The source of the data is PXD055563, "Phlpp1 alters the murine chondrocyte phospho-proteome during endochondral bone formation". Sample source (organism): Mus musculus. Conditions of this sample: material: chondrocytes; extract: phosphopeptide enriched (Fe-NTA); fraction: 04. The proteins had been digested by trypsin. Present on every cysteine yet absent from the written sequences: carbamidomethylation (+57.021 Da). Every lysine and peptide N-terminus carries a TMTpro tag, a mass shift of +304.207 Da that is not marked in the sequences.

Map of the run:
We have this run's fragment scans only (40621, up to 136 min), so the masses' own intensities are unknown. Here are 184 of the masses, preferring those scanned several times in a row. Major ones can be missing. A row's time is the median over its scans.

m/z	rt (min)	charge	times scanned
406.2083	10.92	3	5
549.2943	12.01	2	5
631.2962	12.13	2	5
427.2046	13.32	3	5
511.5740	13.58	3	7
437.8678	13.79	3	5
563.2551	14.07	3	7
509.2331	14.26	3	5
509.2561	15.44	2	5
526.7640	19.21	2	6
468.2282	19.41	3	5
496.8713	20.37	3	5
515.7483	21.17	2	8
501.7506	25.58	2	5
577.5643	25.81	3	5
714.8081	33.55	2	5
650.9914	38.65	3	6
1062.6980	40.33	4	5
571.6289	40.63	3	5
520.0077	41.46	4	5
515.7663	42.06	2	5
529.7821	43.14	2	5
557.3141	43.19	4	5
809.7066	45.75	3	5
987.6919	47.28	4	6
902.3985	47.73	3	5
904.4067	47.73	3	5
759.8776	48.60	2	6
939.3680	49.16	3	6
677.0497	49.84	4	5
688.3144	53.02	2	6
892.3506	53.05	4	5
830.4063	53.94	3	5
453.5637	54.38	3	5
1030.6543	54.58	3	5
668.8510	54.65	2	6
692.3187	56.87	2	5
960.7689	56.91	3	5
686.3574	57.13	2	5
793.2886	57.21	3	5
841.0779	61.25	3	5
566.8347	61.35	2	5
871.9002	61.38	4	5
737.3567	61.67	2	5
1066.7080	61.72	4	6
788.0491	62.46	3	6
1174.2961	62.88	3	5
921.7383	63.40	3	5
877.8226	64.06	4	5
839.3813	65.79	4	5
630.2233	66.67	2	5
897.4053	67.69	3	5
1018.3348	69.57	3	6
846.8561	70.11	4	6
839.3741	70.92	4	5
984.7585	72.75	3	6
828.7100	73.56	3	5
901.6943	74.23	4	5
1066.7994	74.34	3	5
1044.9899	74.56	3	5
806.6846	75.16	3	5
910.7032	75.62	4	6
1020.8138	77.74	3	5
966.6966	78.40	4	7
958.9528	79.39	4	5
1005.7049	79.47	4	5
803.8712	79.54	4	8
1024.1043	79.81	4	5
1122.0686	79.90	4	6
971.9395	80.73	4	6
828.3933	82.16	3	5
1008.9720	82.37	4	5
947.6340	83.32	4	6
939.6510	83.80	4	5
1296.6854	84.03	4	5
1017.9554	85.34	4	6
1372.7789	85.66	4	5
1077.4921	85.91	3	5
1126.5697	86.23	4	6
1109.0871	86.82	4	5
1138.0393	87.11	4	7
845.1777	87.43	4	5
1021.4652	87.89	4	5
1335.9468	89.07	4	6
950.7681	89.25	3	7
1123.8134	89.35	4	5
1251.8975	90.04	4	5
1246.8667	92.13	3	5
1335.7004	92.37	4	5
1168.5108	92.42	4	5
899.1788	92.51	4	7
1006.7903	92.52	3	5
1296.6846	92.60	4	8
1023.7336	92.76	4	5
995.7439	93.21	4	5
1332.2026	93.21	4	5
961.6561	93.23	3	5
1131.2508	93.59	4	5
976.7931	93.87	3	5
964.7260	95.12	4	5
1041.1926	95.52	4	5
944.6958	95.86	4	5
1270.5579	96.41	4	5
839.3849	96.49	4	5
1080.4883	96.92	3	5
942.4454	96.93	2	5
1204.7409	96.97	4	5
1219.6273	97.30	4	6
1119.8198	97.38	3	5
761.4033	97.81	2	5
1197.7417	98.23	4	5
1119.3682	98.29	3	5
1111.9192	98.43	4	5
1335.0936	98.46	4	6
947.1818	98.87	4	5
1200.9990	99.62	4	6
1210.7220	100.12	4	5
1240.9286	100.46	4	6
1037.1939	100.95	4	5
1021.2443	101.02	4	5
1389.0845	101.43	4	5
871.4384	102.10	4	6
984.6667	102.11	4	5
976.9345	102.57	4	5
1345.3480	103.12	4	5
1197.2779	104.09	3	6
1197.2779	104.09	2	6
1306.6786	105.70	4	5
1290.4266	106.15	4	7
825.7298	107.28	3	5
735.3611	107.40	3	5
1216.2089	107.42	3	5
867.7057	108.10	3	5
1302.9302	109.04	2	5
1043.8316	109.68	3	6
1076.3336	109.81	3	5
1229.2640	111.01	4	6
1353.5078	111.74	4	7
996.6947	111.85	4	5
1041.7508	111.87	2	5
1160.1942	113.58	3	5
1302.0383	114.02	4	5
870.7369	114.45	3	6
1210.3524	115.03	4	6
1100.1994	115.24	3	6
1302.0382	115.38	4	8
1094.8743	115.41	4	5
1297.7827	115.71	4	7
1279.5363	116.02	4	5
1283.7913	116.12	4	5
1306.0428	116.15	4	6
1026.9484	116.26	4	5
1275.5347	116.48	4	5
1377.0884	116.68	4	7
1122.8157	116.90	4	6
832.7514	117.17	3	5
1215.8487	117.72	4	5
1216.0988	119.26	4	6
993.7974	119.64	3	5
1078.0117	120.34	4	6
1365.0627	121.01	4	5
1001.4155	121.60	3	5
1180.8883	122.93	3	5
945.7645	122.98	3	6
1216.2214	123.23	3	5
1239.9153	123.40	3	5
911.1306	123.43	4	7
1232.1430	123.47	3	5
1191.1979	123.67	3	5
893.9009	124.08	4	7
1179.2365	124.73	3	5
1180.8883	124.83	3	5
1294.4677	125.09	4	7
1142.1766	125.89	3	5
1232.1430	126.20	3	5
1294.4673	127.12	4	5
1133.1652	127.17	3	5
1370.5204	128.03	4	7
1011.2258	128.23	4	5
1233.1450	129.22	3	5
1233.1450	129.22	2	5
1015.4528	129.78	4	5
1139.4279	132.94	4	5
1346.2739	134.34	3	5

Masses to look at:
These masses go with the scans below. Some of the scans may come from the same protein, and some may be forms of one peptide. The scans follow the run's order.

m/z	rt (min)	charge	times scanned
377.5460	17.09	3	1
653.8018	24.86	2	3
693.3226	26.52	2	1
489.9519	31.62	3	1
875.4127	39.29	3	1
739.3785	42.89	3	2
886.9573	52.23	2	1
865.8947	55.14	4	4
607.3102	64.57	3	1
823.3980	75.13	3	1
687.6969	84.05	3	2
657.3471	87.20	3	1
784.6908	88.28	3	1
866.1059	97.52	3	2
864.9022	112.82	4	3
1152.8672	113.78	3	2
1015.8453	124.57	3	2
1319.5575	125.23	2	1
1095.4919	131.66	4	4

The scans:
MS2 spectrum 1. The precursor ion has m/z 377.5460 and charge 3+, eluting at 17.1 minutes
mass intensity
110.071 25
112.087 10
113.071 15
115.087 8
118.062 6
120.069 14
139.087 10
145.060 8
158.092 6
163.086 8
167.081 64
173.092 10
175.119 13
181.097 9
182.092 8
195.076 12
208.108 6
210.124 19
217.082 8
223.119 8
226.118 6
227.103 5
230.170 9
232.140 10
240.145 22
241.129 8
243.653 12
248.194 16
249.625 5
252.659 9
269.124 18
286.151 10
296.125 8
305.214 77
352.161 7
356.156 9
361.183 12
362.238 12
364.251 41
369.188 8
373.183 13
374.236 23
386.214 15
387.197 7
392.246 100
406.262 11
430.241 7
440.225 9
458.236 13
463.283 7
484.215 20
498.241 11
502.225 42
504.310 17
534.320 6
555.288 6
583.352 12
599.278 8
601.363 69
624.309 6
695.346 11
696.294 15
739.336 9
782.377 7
Match: TQVHEGR
Confidence: good, 90%
What each peak is:
110.071  H immonium
112.087  R-17 immonium
158.092  y1-17
175.119  y1
181.097  y3^2
232.140  y2
249.625  y4^2
305.214  tag ion
361.183  y3
406.262  b1
498.241  y4
534.320  b2

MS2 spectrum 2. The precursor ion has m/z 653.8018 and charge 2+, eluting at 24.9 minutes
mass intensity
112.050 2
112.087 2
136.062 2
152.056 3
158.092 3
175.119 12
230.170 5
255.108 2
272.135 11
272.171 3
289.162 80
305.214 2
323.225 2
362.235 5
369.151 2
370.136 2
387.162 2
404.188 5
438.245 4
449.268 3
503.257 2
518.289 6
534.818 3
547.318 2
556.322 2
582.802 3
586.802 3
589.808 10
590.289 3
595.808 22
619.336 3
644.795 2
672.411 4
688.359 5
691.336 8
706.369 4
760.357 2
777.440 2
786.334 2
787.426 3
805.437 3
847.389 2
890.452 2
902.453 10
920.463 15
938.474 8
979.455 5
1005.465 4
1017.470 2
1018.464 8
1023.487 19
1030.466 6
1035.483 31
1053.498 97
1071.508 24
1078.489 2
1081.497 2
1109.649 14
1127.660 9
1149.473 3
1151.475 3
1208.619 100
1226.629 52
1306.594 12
Match: GSS[Phospho]TSVDNR
Confidence: firm, 98%
What each peak is:
112.087  R-17 immonium
158.092  y1-17
175.119  y1
272.135  y2-17
289.162  y2
305.214  tag ion
362.235  b1
387.162  y3-17
404.188  y3
449.268  b2
503.257  y4
518.289  b3-98
590.289  y5
619.336  b4-98
644.795  precursor-18^2
691.336  y6
706.369  b5-98
760.357  y7-98
786.334  b5-18
805.437  b6-98
847.389  y8-98
920.463  b7-98
1306.594  precursor

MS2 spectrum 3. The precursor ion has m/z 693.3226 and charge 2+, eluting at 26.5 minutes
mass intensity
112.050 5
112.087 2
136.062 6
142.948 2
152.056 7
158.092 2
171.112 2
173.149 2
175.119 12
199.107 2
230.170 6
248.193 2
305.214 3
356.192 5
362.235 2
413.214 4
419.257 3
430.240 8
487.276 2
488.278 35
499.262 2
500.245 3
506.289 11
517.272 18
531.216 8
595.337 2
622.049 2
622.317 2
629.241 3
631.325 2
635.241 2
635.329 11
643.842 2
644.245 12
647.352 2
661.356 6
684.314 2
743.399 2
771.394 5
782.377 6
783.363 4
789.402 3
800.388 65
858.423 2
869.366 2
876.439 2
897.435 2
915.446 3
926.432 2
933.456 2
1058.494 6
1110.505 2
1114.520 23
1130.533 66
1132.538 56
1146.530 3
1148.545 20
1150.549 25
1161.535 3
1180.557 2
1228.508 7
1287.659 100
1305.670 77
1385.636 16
Match: GGS[Phospho]PGESGPTR
Confidence: firm, 99%
What each peak is:
112.087  R-17 immonium
158.092  y1-17
175.119  y1
305.214  tag ion
356.192  y3-17
362.235  b1
413.214  y4-17
419.257  b2
430.240  y4
488.278  b3-98
499.262  y5-18
500.245  y5-17
517.272  y5
684.314  precursor-18^2
771.394  b6-98
782.377  y8-18
783.363  y8-17
800.388  y8
858.423  b7-98
869.366  b6
915.446  b8-98
926.432  y10-98
1385.636  precursor

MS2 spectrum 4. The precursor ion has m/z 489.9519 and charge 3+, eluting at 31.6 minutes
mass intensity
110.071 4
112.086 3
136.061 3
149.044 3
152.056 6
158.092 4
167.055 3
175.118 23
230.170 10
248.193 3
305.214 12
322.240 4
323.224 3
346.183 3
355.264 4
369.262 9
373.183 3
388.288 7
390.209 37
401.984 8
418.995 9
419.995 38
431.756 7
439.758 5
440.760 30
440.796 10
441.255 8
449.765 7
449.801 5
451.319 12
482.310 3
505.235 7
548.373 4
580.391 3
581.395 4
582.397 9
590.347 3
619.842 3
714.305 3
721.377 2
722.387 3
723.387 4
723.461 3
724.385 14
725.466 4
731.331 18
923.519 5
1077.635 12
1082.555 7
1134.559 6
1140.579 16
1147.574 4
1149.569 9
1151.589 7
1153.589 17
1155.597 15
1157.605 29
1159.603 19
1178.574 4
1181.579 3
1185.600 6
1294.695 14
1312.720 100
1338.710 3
Match: KPEDTNR
Confidence: firm, 99%
What each peak is:
112.086  R-17 immonium
158.092  y1-17
175.118  y1
305.214  tag ion
369.262  b1^2
373.183  y3-17
390.209  y3
482.310  b3^2
505.235  y4
590.347  b5^2
714.305  y6-17
731.331  y6

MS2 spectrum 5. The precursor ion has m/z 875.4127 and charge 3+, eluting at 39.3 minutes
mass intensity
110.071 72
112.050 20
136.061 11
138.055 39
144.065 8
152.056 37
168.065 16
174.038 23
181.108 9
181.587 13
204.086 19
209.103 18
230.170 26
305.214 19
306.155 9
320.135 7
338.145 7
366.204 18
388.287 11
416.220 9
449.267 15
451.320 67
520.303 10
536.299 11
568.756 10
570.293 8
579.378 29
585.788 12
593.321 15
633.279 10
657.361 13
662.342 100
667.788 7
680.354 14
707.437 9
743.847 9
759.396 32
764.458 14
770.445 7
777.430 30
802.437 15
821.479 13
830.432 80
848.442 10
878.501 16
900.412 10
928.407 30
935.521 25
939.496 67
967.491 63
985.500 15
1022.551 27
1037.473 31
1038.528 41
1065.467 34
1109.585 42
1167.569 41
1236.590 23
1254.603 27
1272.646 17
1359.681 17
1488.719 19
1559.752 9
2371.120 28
Match: GSSGS[Phospho]PAHAESYSSGGGGQQK
Confidence: firm, 99%
What each peak is:
110.071  H immonium
181.108  internal AH-28
209.103  internal AH
305.214  tag ion
306.155  internal PAH
320.135  internal HAE-18
338.145  internal HAE
449.267  b2
451.320  y1
536.299  b3
568.756  b9^2
579.378  y2
593.321  b4
633.279  b10^2
662.342  b5-98
667.788  b11-18^2
707.437  y3
759.396  b6-98
764.458  y4
821.479  y5
830.432  b7-98
878.501  y6
900.412  a7
928.407  b7
935.521  y7
967.491  b8-98
1022.551  y8
1037.473  a8
1038.528  b9-98
1065.467  b8
1109.585  y9
1167.569  b10-98
1254.603  b11-98
1272.646  y10
1359.681  y11
1488.719  y12
1559.752  y13

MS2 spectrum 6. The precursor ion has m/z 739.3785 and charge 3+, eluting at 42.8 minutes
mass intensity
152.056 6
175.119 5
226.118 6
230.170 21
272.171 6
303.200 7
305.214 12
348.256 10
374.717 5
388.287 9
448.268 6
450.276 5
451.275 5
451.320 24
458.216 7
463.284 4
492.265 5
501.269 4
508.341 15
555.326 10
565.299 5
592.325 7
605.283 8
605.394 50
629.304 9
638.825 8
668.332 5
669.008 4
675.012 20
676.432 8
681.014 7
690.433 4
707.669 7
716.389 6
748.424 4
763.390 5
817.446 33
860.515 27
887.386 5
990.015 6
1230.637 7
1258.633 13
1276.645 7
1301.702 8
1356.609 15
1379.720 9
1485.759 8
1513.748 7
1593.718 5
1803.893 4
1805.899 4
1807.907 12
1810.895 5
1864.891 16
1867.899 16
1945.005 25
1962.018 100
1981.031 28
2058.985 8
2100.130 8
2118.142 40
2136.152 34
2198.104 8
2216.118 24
Match: SAERS[Phospho]PSQEPSAPGK
Confidence: firm, 98%
What each peak is:
226.118  internal APG
303.200  y3^2
305.214  tag ion
374.717  b4^2
451.320  y1
458.216  b5^2
463.284  b2
501.269  b7-98^2
508.341  y2
565.299  b8-98^2
592.325  b3
605.283  b8-18^2
605.394  y3
676.432  y4
748.424  b4
817.446  b5-98
860.515  y6
1258.633  b9-98
1301.702  y10
1356.609  b9
1513.748  b12-98
1593.718  b12-18
2216.118  precursor

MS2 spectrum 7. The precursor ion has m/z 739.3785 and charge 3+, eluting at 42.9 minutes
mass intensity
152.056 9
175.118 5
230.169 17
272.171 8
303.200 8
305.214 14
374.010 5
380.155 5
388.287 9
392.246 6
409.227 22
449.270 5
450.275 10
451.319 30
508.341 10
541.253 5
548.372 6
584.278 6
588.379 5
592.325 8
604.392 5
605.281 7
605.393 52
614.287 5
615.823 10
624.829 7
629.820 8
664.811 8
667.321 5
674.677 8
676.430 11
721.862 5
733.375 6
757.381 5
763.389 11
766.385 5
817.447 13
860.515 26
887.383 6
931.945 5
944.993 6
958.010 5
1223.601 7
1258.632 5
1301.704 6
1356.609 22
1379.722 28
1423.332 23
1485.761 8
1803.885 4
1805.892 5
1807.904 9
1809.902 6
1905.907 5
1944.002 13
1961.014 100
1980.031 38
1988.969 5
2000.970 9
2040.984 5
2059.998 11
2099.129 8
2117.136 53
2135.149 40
Same precursor as scan 6 and at about the same time. The peaks in common include scan 6's b9, y1, y2, y3, y3^2, y4, y6 and y10.
Match: SAERS[Phospho]PSQEPSAPGK
Confidence: firm, 99%
What each peak is:
303.200  y3^2
305.214  tag ion
392.246  b1
409.227  b5-98^2
451.319  y1
508.341  y2
541.253  b7-18^2
592.325  b3
605.281  b8-18^2
605.393  y3
614.287  b8^2
629.820  b9-98^2
676.430  y4
721.862  b11-98^2
733.375  precursor-18^3
757.381  b12-98^2
817.447  b5-98
860.515  y6
1258.632  b9-98
1301.704  y10
1356.609  b9

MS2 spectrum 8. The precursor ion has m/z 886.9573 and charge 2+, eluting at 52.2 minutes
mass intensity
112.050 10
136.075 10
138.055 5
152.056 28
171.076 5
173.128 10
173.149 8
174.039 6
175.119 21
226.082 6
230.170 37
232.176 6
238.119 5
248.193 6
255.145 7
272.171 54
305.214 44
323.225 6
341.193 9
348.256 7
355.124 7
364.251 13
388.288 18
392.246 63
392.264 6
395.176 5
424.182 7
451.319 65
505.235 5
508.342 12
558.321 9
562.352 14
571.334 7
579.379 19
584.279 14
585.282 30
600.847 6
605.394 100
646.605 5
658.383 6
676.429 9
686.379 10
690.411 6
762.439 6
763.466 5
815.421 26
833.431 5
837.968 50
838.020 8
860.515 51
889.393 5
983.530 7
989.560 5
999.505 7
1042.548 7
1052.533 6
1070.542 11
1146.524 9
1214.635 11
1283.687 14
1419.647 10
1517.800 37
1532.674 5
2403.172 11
Compared with scan 6, this peptide measures about 443.21 Da lighter. Recurring here: that scan's y1, y2, y3, y4 and y6.
Match: SPS[Phospho]QEPSAPGK
Confidence: firm, 99%
What each peak is:
305.214  tag ion
364.251  a1
392.246  b1
451.319  y1
508.342  y2
558.321  b3-98
605.394  y3
676.429  y4
686.379  b4-98
763.466  y5
815.421  b5-98
837.968  precursor-98^2
860.515  y6
989.560  y7
999.505  b7-98
1070.542  b8-98
1283.687  y10-98

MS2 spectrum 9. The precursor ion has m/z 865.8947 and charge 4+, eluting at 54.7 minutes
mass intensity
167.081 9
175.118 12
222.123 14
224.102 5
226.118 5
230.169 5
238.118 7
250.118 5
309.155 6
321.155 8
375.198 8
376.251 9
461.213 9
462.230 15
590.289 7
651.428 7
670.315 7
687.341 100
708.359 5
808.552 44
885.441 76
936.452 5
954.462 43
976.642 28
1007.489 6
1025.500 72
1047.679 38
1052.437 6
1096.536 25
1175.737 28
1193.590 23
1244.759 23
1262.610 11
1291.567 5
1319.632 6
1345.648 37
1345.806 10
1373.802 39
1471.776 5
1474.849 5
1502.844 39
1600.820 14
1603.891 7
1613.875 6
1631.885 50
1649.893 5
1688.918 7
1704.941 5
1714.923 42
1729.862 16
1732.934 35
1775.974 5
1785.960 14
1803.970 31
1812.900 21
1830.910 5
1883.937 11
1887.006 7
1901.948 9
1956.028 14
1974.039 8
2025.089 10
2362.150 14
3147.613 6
Match: AKPAAQS[Phospho]EEETATS[Phospho]PAAS[Phospho]PTPQSAER
Confidence: good, 90%
Other possibilities: AKPAAQS[Phospho]EEETAT[Phospho]SPAAS[Phospho]PTPQSAER (speculative, 5%)
The site of the modification is ambiguous.
What each peak is for the leading candidate:
175.118  y1
226.118  internal PQ
375.198  y3
376.251  b1
462.230  y4
590.289  y5
670.315  y6-17
687.341  y6
808.552  b2
885.441  y8
954.462  y9-98
976.642  b4
1025.500  y10-98
1047.679  b5
1052.437  y9
1096.536  y11-98
1175.737  b6
1193.590  y12-98
1244.759  b7-98
1291.567  y12
1373.802  b8-98
1471.776  b8
1502.844  b9-98
1600.820  b9
1631.885  b10-98
1729.862  b10
1732.934  b11-98
1803.970  b12-98
1812.900  b11-18
1830.910  b11
1883.937  b12-18
1901.948  b12

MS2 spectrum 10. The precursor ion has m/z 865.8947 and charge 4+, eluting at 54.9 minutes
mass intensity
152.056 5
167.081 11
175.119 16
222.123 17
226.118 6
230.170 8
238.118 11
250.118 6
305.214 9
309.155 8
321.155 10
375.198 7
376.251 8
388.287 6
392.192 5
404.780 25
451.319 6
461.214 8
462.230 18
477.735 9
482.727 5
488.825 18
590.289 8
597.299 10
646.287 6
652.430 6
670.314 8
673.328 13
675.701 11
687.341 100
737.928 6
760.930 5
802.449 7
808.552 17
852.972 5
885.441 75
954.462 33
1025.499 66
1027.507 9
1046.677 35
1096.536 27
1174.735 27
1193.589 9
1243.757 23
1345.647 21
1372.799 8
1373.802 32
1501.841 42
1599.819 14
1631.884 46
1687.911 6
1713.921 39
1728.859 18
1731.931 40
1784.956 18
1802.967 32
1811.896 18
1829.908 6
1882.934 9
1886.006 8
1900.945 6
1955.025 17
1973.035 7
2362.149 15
Match: AKPAAQSEEET[Phospho]ATS[Phospho]PAAS[Phospho]PTPQSAER
Confidence: speculative, 30%
Other possibilities: AKPAAQS[Phospho]EEETATS[Phospho]PAAS[Phospho]PTPQSAER (speculative, 30%); AKPAAQSEEETAT[Phospho]S[Phospho]PAAS[Phospho]PTPQSAER (speculative, 20%)
The site of the modification is ambiguous.
What each peak is for the leading candidate:
175.119  y1
226.118  internal PQ
305.214  tag ion
375.198  y3
376.251  b1
404.780  b2^2
462.230  y4
477.735  y9-98^2
488.825  b4^2
590.289  y5
597.299  y12-98^2
646.287  y12^2
670.314  y6-17
687.341  y6
760.930  b9^2
808.552  b2
885.441  y8
954.462  y9-98
1025.499  y10-98
1096.536  y11-98
1193.589  y12-98
1373.802  b8-18
1631.884  b10-18

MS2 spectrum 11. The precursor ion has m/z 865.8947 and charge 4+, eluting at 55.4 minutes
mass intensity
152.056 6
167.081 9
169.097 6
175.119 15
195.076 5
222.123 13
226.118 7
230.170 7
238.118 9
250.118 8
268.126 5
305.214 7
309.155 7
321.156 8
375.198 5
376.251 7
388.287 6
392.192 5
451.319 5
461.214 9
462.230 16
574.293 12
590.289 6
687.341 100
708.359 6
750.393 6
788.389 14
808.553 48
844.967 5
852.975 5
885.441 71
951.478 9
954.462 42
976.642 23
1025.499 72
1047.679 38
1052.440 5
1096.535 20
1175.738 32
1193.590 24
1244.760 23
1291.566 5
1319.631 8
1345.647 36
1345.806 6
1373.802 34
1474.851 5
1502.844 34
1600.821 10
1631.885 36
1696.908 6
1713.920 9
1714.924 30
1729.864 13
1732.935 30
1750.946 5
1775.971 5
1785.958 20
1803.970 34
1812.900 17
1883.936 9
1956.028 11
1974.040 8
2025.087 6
Same precursor as scan 9. Recurring here: scan 9's y1, y3, y4, y5, y6, y8, y9 and y12.
Match: AKPAAQS[Phospho]EEETATS[Phospho]PAAS[Phospho]PTPQSAER
Confidence: good, 90%
Other possibilities: AKPAAQS[Phospho]EEETAT[Phospho]SPAAS[Phospho]PTPQSAER (speculative, 5%)
The site of the modification is ambiguous.
What each peak is for the leading candidate:
169.097  internal PA
175.119  y1
226.118  internal PQ
305.214  tag ion
375.198  y3
376.251  b1
462.230  y4
590.289  y5
687.341  y6
788.389  y7
808.553  b2
885.441  y8
951.478  b12^2
954.462  y9-98
976.642  b4
1025.499  y10-98
1047.679  b5
1052.440  y9
1096.535  y11-98
1175.738  b6
1193.590  y12-98
1244.760  b7-98
1291.566  y12
1373.802  b8-98
1502.844  b9-98
1600.821  b9
1631.885  b10-98
1729.864  b10
1732.935  b11-98
1803.970  b12-98
1812.900  b11-18
1883.936  b12-18

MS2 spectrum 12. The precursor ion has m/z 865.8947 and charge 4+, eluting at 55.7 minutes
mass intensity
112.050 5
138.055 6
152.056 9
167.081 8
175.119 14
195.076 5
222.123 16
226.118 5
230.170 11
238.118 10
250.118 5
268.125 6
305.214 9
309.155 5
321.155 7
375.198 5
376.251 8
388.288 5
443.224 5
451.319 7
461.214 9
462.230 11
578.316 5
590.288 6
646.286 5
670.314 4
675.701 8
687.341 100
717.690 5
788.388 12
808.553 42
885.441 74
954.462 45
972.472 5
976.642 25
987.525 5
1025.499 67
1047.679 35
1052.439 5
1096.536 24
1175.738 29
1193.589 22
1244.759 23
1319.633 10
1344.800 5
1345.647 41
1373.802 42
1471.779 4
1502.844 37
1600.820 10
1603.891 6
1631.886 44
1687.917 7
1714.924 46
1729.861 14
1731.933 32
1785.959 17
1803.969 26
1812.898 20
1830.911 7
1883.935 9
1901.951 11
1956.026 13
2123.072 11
The same precursor as scan 9. Recurring here: scan 9's b12, y1, y3, y4, y5, y6, y8 and y9.
Match: AKPAAQS[Phospho]EEETATS[Phospho]PAAS[Phospho]PTPQSAER
Confidence: good, 90%
Other possibilities: AKPAAQS[Phospho]EEETAT[Phospho]SPAAS[Phospho]PTPQSAER (speculative, 5%)
The site of the modification is ambiguous.
What each peak is for the leading candidate:
175.119  y1
226.118  internal PQ
305.214  tag ion
375.198  y3
376.251  b1
443.224  y8^2
462.230  y4
590.288  y5
646.286  y12^2
670.314  y6-17
687.341  y6
788.388  y7
808.553  b2
885.441  y8
954.462  y9-98
976.642  b4
1025.499  y10-98
1047.679  b5
1052.439  y9
1096.536  y11-98
1175.738  b6
1193.589  y12-98
1244.759  b7-98
1373.802  b8-98
1471.779  b8
1502.844  b9-98
1600.820  b9
1631.886  b10-98
1729.861  b10
1803.969  b12-98
1812.898  b11-18
1830.911  b11
1883.935  b12-18
1901.951  b12

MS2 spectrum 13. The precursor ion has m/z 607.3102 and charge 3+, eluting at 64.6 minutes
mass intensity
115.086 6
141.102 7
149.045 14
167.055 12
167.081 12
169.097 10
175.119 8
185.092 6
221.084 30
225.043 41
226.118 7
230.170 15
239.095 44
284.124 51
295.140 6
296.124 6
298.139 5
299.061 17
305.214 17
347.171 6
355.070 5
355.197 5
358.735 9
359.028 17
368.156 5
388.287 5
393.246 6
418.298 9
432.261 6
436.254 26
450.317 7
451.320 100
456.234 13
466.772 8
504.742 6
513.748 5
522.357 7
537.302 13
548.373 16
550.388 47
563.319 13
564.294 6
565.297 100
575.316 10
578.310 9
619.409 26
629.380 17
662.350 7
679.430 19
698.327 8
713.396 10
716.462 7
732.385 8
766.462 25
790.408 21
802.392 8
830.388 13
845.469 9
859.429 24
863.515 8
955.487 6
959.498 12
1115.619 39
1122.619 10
Match: MEPQS[Phospho]PSEVK
Confidence: firm, 99%
What each peak is:
305.214  tag ion
432.261  y5^2
436.254  b1
451.320  y1
466.772  y6-98^2
537.302  a2
550.388  y2
565.297  b2
662.350  b3
679.430  y3
766.462  y4
790.408  b4
859.429  b5-98
863.515  y5

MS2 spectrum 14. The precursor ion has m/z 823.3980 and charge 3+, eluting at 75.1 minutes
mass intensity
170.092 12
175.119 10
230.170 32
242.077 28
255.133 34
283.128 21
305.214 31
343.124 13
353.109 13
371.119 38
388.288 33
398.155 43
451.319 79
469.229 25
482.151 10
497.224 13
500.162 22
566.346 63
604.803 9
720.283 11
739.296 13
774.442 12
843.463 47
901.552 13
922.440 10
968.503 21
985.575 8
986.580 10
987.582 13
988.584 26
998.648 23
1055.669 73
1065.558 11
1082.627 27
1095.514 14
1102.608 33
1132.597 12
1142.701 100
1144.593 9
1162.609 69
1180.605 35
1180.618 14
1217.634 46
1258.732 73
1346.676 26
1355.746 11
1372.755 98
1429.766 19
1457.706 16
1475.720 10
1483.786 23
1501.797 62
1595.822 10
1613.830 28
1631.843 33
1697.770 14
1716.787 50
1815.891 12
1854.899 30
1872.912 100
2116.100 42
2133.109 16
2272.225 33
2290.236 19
Match: TPRDS[Phospho]PGIPPS[Phospho]AGAHQLFR
Confidence: good, 90%
What each peak is:
175.119  y1
305.214  tag ion
604.803  b8^2
774.442  b4
843.463  b5-98
968.503  y9-98
1065.558  y10-98
1095.514  b7
1162.609  y11-98
1429.766  y14-98
1697.770  b13

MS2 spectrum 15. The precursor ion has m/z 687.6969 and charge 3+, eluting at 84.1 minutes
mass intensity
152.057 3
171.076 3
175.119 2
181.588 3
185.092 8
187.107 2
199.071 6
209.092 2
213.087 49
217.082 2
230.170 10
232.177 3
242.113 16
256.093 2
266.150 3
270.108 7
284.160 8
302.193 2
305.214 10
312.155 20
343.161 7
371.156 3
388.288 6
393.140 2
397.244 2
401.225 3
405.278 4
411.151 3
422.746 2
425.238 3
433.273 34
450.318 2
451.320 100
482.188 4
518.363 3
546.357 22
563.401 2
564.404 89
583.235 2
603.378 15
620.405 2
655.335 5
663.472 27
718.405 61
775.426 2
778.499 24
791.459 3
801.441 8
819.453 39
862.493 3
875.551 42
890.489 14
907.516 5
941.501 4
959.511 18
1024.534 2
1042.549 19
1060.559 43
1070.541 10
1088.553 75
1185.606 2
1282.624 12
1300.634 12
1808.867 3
Match: QLGDTAS[Phospho]EPDVLK
Confidence: firm, 99%
What each peak is:
185.092  internal PD-28
199.071  internal DT-18
213.087  internal PD
217.082  internal DT
305.214  tag ion
312.155  internal PDV
405.278  a1
425.238  internal PDVL
433.273  b1
451.320  y1
518.363  a2
546.357  b2
564.404  y2
603.378  b3
663.472  y3
718.405  b4
778.499  y4
791.459  a5
801.441  b5-18
819.453  b5
862.493  a6
875.551  y5
890.489  b6
959.511  b7-98
1088.553  b8-98
1185.606  b9-98
1300.634  b10-98

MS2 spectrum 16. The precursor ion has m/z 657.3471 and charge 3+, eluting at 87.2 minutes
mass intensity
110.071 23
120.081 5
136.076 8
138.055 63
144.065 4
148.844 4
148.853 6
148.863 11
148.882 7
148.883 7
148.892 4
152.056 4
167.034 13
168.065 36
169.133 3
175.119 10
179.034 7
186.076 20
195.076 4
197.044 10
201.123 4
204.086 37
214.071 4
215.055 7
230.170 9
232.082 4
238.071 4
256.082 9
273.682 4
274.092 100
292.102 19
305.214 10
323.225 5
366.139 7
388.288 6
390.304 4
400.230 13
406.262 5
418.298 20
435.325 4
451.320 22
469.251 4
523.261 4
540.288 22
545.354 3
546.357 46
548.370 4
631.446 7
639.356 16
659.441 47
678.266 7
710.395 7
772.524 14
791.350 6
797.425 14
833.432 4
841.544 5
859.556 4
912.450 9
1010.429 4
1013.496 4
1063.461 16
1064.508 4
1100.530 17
Match: IQIISTDSAVAS[Phospho]PQR
Confidence: firm, 99%
What each peak is:
175.119  y1
305.214  tag ion
390.304  a1
400.230  y3
418.298  b1
469.251  y4-98
540.288  y5-98
546.357  b2
631.446  a3
639.356  y6-98
659.441  b3
710.395  y7-98
772.524  b4
791.350  y7-17
797.425  y8-98
841.544  b5-18
859.556  b5
912.450  y9-98
1010.429  y9
1013.496  y10-98
1100.530  y11-98

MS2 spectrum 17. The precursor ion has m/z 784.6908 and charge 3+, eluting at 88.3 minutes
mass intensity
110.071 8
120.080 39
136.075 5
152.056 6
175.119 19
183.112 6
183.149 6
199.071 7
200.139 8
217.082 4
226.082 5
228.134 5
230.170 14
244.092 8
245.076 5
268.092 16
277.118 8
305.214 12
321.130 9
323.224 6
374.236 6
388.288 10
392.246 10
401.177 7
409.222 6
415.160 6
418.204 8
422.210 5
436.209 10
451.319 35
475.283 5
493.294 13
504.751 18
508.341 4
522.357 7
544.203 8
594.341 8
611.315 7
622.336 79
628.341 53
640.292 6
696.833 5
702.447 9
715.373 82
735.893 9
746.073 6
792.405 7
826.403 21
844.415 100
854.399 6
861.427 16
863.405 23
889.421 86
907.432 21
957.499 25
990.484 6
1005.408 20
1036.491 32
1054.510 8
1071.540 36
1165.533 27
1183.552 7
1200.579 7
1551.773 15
Match: STETS[Phospho]DFENIESPLNER
Confidence: tentative, 50%
Other possibilities: STET[Phospho]SDFENIESPLNER (tentative, 45%)
The site of the modification is ambiguous.
What each peak is for the leading candidate:
120.080  F immonium
175.119  y1
199.071  internal ES-18
200.139  internal NI-28
217.082  internal ES
226.082  internal EN-18
228.134  internal NI
244.092  internal EN
277.118  internal FE
305.214  tag ion
392.246  b1
401.177  y3-17
418.204  y3
475.283  b2-18
493.294  b2
594.341  a3
611.315  y5-17
622.336  b3
628.341  y5
715.373  y6
792.405  b5-98
826.403  y7-18
844.415  y7
907.432  b6-98
957.499  y8
1005.408  b6
1071.540  y9
1183.552  b8-98
1200.579  y10

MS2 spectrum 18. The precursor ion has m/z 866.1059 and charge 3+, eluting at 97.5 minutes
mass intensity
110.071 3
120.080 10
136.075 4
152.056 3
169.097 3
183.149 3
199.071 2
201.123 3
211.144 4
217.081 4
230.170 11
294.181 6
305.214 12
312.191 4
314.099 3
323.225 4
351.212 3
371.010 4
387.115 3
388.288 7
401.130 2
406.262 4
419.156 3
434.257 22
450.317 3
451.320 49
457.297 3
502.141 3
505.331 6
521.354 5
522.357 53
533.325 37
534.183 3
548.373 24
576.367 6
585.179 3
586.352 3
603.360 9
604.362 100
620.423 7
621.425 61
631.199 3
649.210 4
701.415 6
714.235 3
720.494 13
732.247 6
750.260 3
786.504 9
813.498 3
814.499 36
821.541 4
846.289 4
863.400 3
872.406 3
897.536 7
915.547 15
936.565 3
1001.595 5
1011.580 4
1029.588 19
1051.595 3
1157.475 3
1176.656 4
Match: EVAPLTNFS[Phospho]DSDDTVVAK
Confidence: tentative, 60%
Other possibilities: EVAPLTNFSDS[Phospho]DDTVVAK (tentative, 40%)
The site of the modification is ambiguous.
What each peak is for the leading candidate:
120.080  F immonium
169.097  internal AP
183.149  internal PL-28
199.071  internal DT-18
201.123  internal TV
211.144  internal PL
217.081  internal DT
294.181  internal PLT-18
305.214  tag ion
312.191  internal PLT
406.262  a1
434.257  b1
451.320  y1
505.331  a2
522.357  y2
533.325  b2
576.367  a3
586.352  b3-18
604.362  b3
621.425  y3
701.415  b4
720.494  y4
786.504  a5
814.499  b5
821.541  y5
897.536  b6-18
915.547  b6
936.565  y6
1001.595  a7
1011.580  b7-18
1029.588  b7
1051.595  y7
1176.656  b8

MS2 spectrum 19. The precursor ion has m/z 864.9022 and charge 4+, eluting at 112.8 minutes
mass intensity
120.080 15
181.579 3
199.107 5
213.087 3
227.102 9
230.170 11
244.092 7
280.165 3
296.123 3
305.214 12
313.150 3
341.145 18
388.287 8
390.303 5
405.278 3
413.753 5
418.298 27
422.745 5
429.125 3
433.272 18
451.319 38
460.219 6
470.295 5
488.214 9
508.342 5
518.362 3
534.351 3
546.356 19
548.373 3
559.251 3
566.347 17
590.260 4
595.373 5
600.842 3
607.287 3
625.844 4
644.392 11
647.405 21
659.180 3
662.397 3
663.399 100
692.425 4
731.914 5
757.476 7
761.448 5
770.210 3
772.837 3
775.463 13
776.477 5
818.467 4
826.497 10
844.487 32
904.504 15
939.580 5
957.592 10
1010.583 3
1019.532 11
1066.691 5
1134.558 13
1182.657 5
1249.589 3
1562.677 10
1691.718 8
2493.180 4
Match: QITQEDDDS[Phospho]DEEVAPENFFSLPDK
Confidence: firm, 99%
What each peak is:
120.080  F immonium
199.107  internal PE-28
213.087  internal PD
227.102  internal PE
244.092  internal EN
305.214  tag ion
341.145  internal PEN
405.278  a1
433.272  b1
451.319  y1
488.214  internal PENF
518.362  a2
546.356  b2
566.347  y2
647.405  b3
663.399  y3
775.463  b4
776.477  y4
904.504  b5
1010.583  y6
1019.532  b6
1134.558  b7
1249.589  b8
1562.677  b11-98
1691.718  b12-98

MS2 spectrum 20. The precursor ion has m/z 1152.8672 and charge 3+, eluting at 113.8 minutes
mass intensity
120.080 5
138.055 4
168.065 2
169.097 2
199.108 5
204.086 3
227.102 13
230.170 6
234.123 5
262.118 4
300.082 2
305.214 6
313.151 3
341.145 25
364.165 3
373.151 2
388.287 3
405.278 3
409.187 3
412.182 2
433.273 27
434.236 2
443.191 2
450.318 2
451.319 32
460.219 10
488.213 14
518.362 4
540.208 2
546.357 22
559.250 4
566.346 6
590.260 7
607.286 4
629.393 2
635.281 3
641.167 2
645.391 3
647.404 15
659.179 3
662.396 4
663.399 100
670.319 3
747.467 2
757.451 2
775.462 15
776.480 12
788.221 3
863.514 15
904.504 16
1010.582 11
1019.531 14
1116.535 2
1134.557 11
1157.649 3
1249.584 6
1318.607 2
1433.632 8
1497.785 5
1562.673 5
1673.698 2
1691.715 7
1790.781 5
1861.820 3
Same neutral mass as scan 19, in a different charge state. Shared peaks include that scan's b6, b7, b8, y1, y2, y3, y4 and y6.
Match: QITQEDDDS[Phospho]DEEVAPENFFSLPDK
Confidence: firm, 99%
What each peak is:
120.080  F immonium
169.097  internal AP
199.108  internal PE-28
227.102  internal PE
234.123  internal NF-28
262.118  internal NF
305.214  tag ion
341.145  internal PEN
405.278  a1
409.187  internal NFF
412.182  internal APEN
433.273  b1
451.319  y1
488.213  internal PENF
518.362  a2
546.357  b2
566.346  y2
629.393  b3-18
635.281  internal PENFF
645.391  y3-18
647.404  b3
663.399  y3
747.467  a4
757.451  b4-18
775.462  b4
776.480  y4
863.514  y5
904.504  b5
1010.582  y6
1019.531  b6
1134.557  b7
1157.649  y7
1249.584  b8
1318.607  b9-98
1433.632  b10-98
1497.785  y10
1562.673  b11-98
1691.715  b12-98
1790.781  b13-98
1861.820  b14-98

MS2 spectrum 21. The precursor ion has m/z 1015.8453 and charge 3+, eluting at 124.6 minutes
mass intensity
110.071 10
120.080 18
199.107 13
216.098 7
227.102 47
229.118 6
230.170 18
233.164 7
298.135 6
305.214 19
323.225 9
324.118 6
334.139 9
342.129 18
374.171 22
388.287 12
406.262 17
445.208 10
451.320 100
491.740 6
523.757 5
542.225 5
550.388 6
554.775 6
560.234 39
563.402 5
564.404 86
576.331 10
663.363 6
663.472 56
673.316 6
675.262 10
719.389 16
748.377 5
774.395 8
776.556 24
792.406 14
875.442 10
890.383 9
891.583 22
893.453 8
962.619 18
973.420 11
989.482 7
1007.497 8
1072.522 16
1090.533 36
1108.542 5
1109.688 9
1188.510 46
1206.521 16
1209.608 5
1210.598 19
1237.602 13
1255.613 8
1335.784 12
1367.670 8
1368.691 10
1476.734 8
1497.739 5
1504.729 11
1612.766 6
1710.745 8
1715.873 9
Match: TTS[Phospho]SETNTFLEDPEFADIVLK
Confidence: tentative, 50%
Other possibilities: TTSS[Phospho]ETNTFLEDPEFADIVLK (speculative, 25%); TT[Phospho]SSETNTFLEDPEFADIVLK (speculative, 25%)
The site of the modification is ambiguous.
What each peak is for the leading candidate:
120.080  F immonium
199.107  internal PE-28
216.098  internal TN
227.102  internal PE
229.118  internal DI
305.214  tag ion
324.118  internal EDP-18
334.139  internal FAD
342.129  internal EDP
374.171  internal PEF
406.262  b1
445.208  internal PEFA
451.320  y1
560.234  internal PEFAD
564.404  y2
576.331  b3-98
663.363  b4-98
663.472  y3
673.316  internal PEFADI
776.556  y4
792.406  b5-98
890.383  b5
891.583  y5
893.453  b6-98
962.619  y6
973.420  b6-18
1007.497  b7-98
1108.542  b8-98
1109.688  y7
1188.510  b8-18
1206.521  b8
1255.613  b9-98
1335.784  y9
1368.691  b10-98
1497.739  b11-98
1612.766  b12-98
1710.745  b12

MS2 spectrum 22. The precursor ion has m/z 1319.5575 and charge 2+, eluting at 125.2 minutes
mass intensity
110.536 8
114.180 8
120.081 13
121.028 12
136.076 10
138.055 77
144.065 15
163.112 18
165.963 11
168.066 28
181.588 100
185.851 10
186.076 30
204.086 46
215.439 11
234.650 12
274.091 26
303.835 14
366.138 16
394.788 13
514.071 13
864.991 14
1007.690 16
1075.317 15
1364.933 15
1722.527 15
Match: no peptide assigned

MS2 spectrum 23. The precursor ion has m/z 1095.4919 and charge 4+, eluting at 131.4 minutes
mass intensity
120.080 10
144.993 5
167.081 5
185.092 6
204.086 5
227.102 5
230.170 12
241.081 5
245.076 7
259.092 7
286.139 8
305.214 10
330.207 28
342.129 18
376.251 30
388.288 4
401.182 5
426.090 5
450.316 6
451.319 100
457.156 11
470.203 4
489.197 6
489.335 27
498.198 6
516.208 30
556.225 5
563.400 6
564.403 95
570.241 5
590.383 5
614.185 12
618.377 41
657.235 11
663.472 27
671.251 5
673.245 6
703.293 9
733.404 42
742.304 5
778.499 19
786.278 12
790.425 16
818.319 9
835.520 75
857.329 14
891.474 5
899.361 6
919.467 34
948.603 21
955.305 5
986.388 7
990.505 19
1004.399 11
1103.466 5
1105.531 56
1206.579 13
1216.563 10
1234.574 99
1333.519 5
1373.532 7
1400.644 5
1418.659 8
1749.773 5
Match: ALEN[Deamidated]GEADEPS[Phospho]FSDPEDFVDDVS[Phospho]EEELLGDVLK
Confidence: good, 90%
What each peak is:
120.080  F immonium
227.102  internal EP
241.081  internal EE-18
245.076  internal EN[Deamidated]
259.092  internal EE
286.139  internal LGD
305.214  tag ion
342.129  internal DEP
376.251  b1
426.090  internal S[Phospho]EE
451.319  y1
457.156  internal DPED
489.197  internal PEDF
489.335  b2
564.403  y2
590.383  a3
614.185  internal PS[Phospho]FSD
618.377  b3
663.472  y3
703.293  internal PEDFVD
733.404  b4
778.499  y4
790.425  b5
835.520  y5
891.474  a6
919.467  b6
948.603  y6
990.505  b7
1105.531  b8
1206.579  a9
1216.563  b9-18
1234.574  b9
1400.644  b11-98
1749.773  b14-98

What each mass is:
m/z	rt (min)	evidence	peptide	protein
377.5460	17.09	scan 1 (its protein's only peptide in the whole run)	TQVHEGR	Hspg2 (rests on one peptide)
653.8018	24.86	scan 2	GSS[Phospho]TSVDNR	Usp47
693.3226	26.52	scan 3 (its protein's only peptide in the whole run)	GGS[Phospho]PGESGPTR	Zc3h12a (rests on one peptide)
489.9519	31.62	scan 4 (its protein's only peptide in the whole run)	KPEDTNR	Ilk (rests on one peptide)
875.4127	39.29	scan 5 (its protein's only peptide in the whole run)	GSSGS[Phospho]PAHAESYSSGGGGQQK	Fosl2 (rests on one peptide)
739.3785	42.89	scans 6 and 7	SAERS[Phospho]PSQEPSAPGK	Eif3b
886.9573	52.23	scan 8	SPS[Phospho]QEPSAPGK	Eif3b
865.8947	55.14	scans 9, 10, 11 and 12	AKPAAQS[Phospho]EEETATS[Phospho]PAAS[Phospho]PTPQSAER (site uncertain)	Eif3b
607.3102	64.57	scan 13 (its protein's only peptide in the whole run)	MEPQS[Phospho]PSEVK	Mecom (rests on one peptide)
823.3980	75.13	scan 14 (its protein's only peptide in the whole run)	TPRDS[Phospho]PGIPPS[Phospho]AGAHQLFR	Rps6ka1 (rests on one peptide)
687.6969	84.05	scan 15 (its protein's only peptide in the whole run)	QLGDTAS[Phospho]EPDVLK	Mga (rests on one peptide)
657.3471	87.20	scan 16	IQIISTDSAVAS[Phospho]PQR	Nr2c2
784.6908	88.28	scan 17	STETS[Phospho]DFENIESPLNER (site uncertain)	Usp47
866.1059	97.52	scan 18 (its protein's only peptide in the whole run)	EVAPLTNFS[Phospho]DSDDTVVAK (site uncertain)	Gpatch2l (rests on one peptide)
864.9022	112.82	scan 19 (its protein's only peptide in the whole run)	QITQEDDDS[Phospho]DEEVAPENFFSLPDK	Prcc (rests on one peptide)
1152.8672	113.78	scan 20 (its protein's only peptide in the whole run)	QITQEDDDS[Phospho]DEEVAPENFFSLPDK	Prcc (rests on one peptide)
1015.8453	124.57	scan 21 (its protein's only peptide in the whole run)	TTS[Phospho]SETNTFLEDPEFADIVLK (site uncertain)	Pi4k2b (rests on one peptide)
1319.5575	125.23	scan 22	not assigned	-
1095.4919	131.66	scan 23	ALEN[Deamidated]GEADEPS[Phospho]FSDPEDFVDDVS[Phospho]EEELLGDVLK	Eif3b

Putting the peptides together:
- Scans 2 and 17: 2 peptides of Ubiquitin carboxyl-terminal hydrolase 47 (Usp47, Q8BY87). These scans cover residues 900-925 of its 1376 residues.
- Scans 6, 7, 8, 9, 10, 11, 12 and 23: 4 peptides of Eukaryotic translation initiation factor 3 subunit B (Eif3b, Q8JZQ9). These scans cover residues 62-98 and 131-163 of its 803 residues.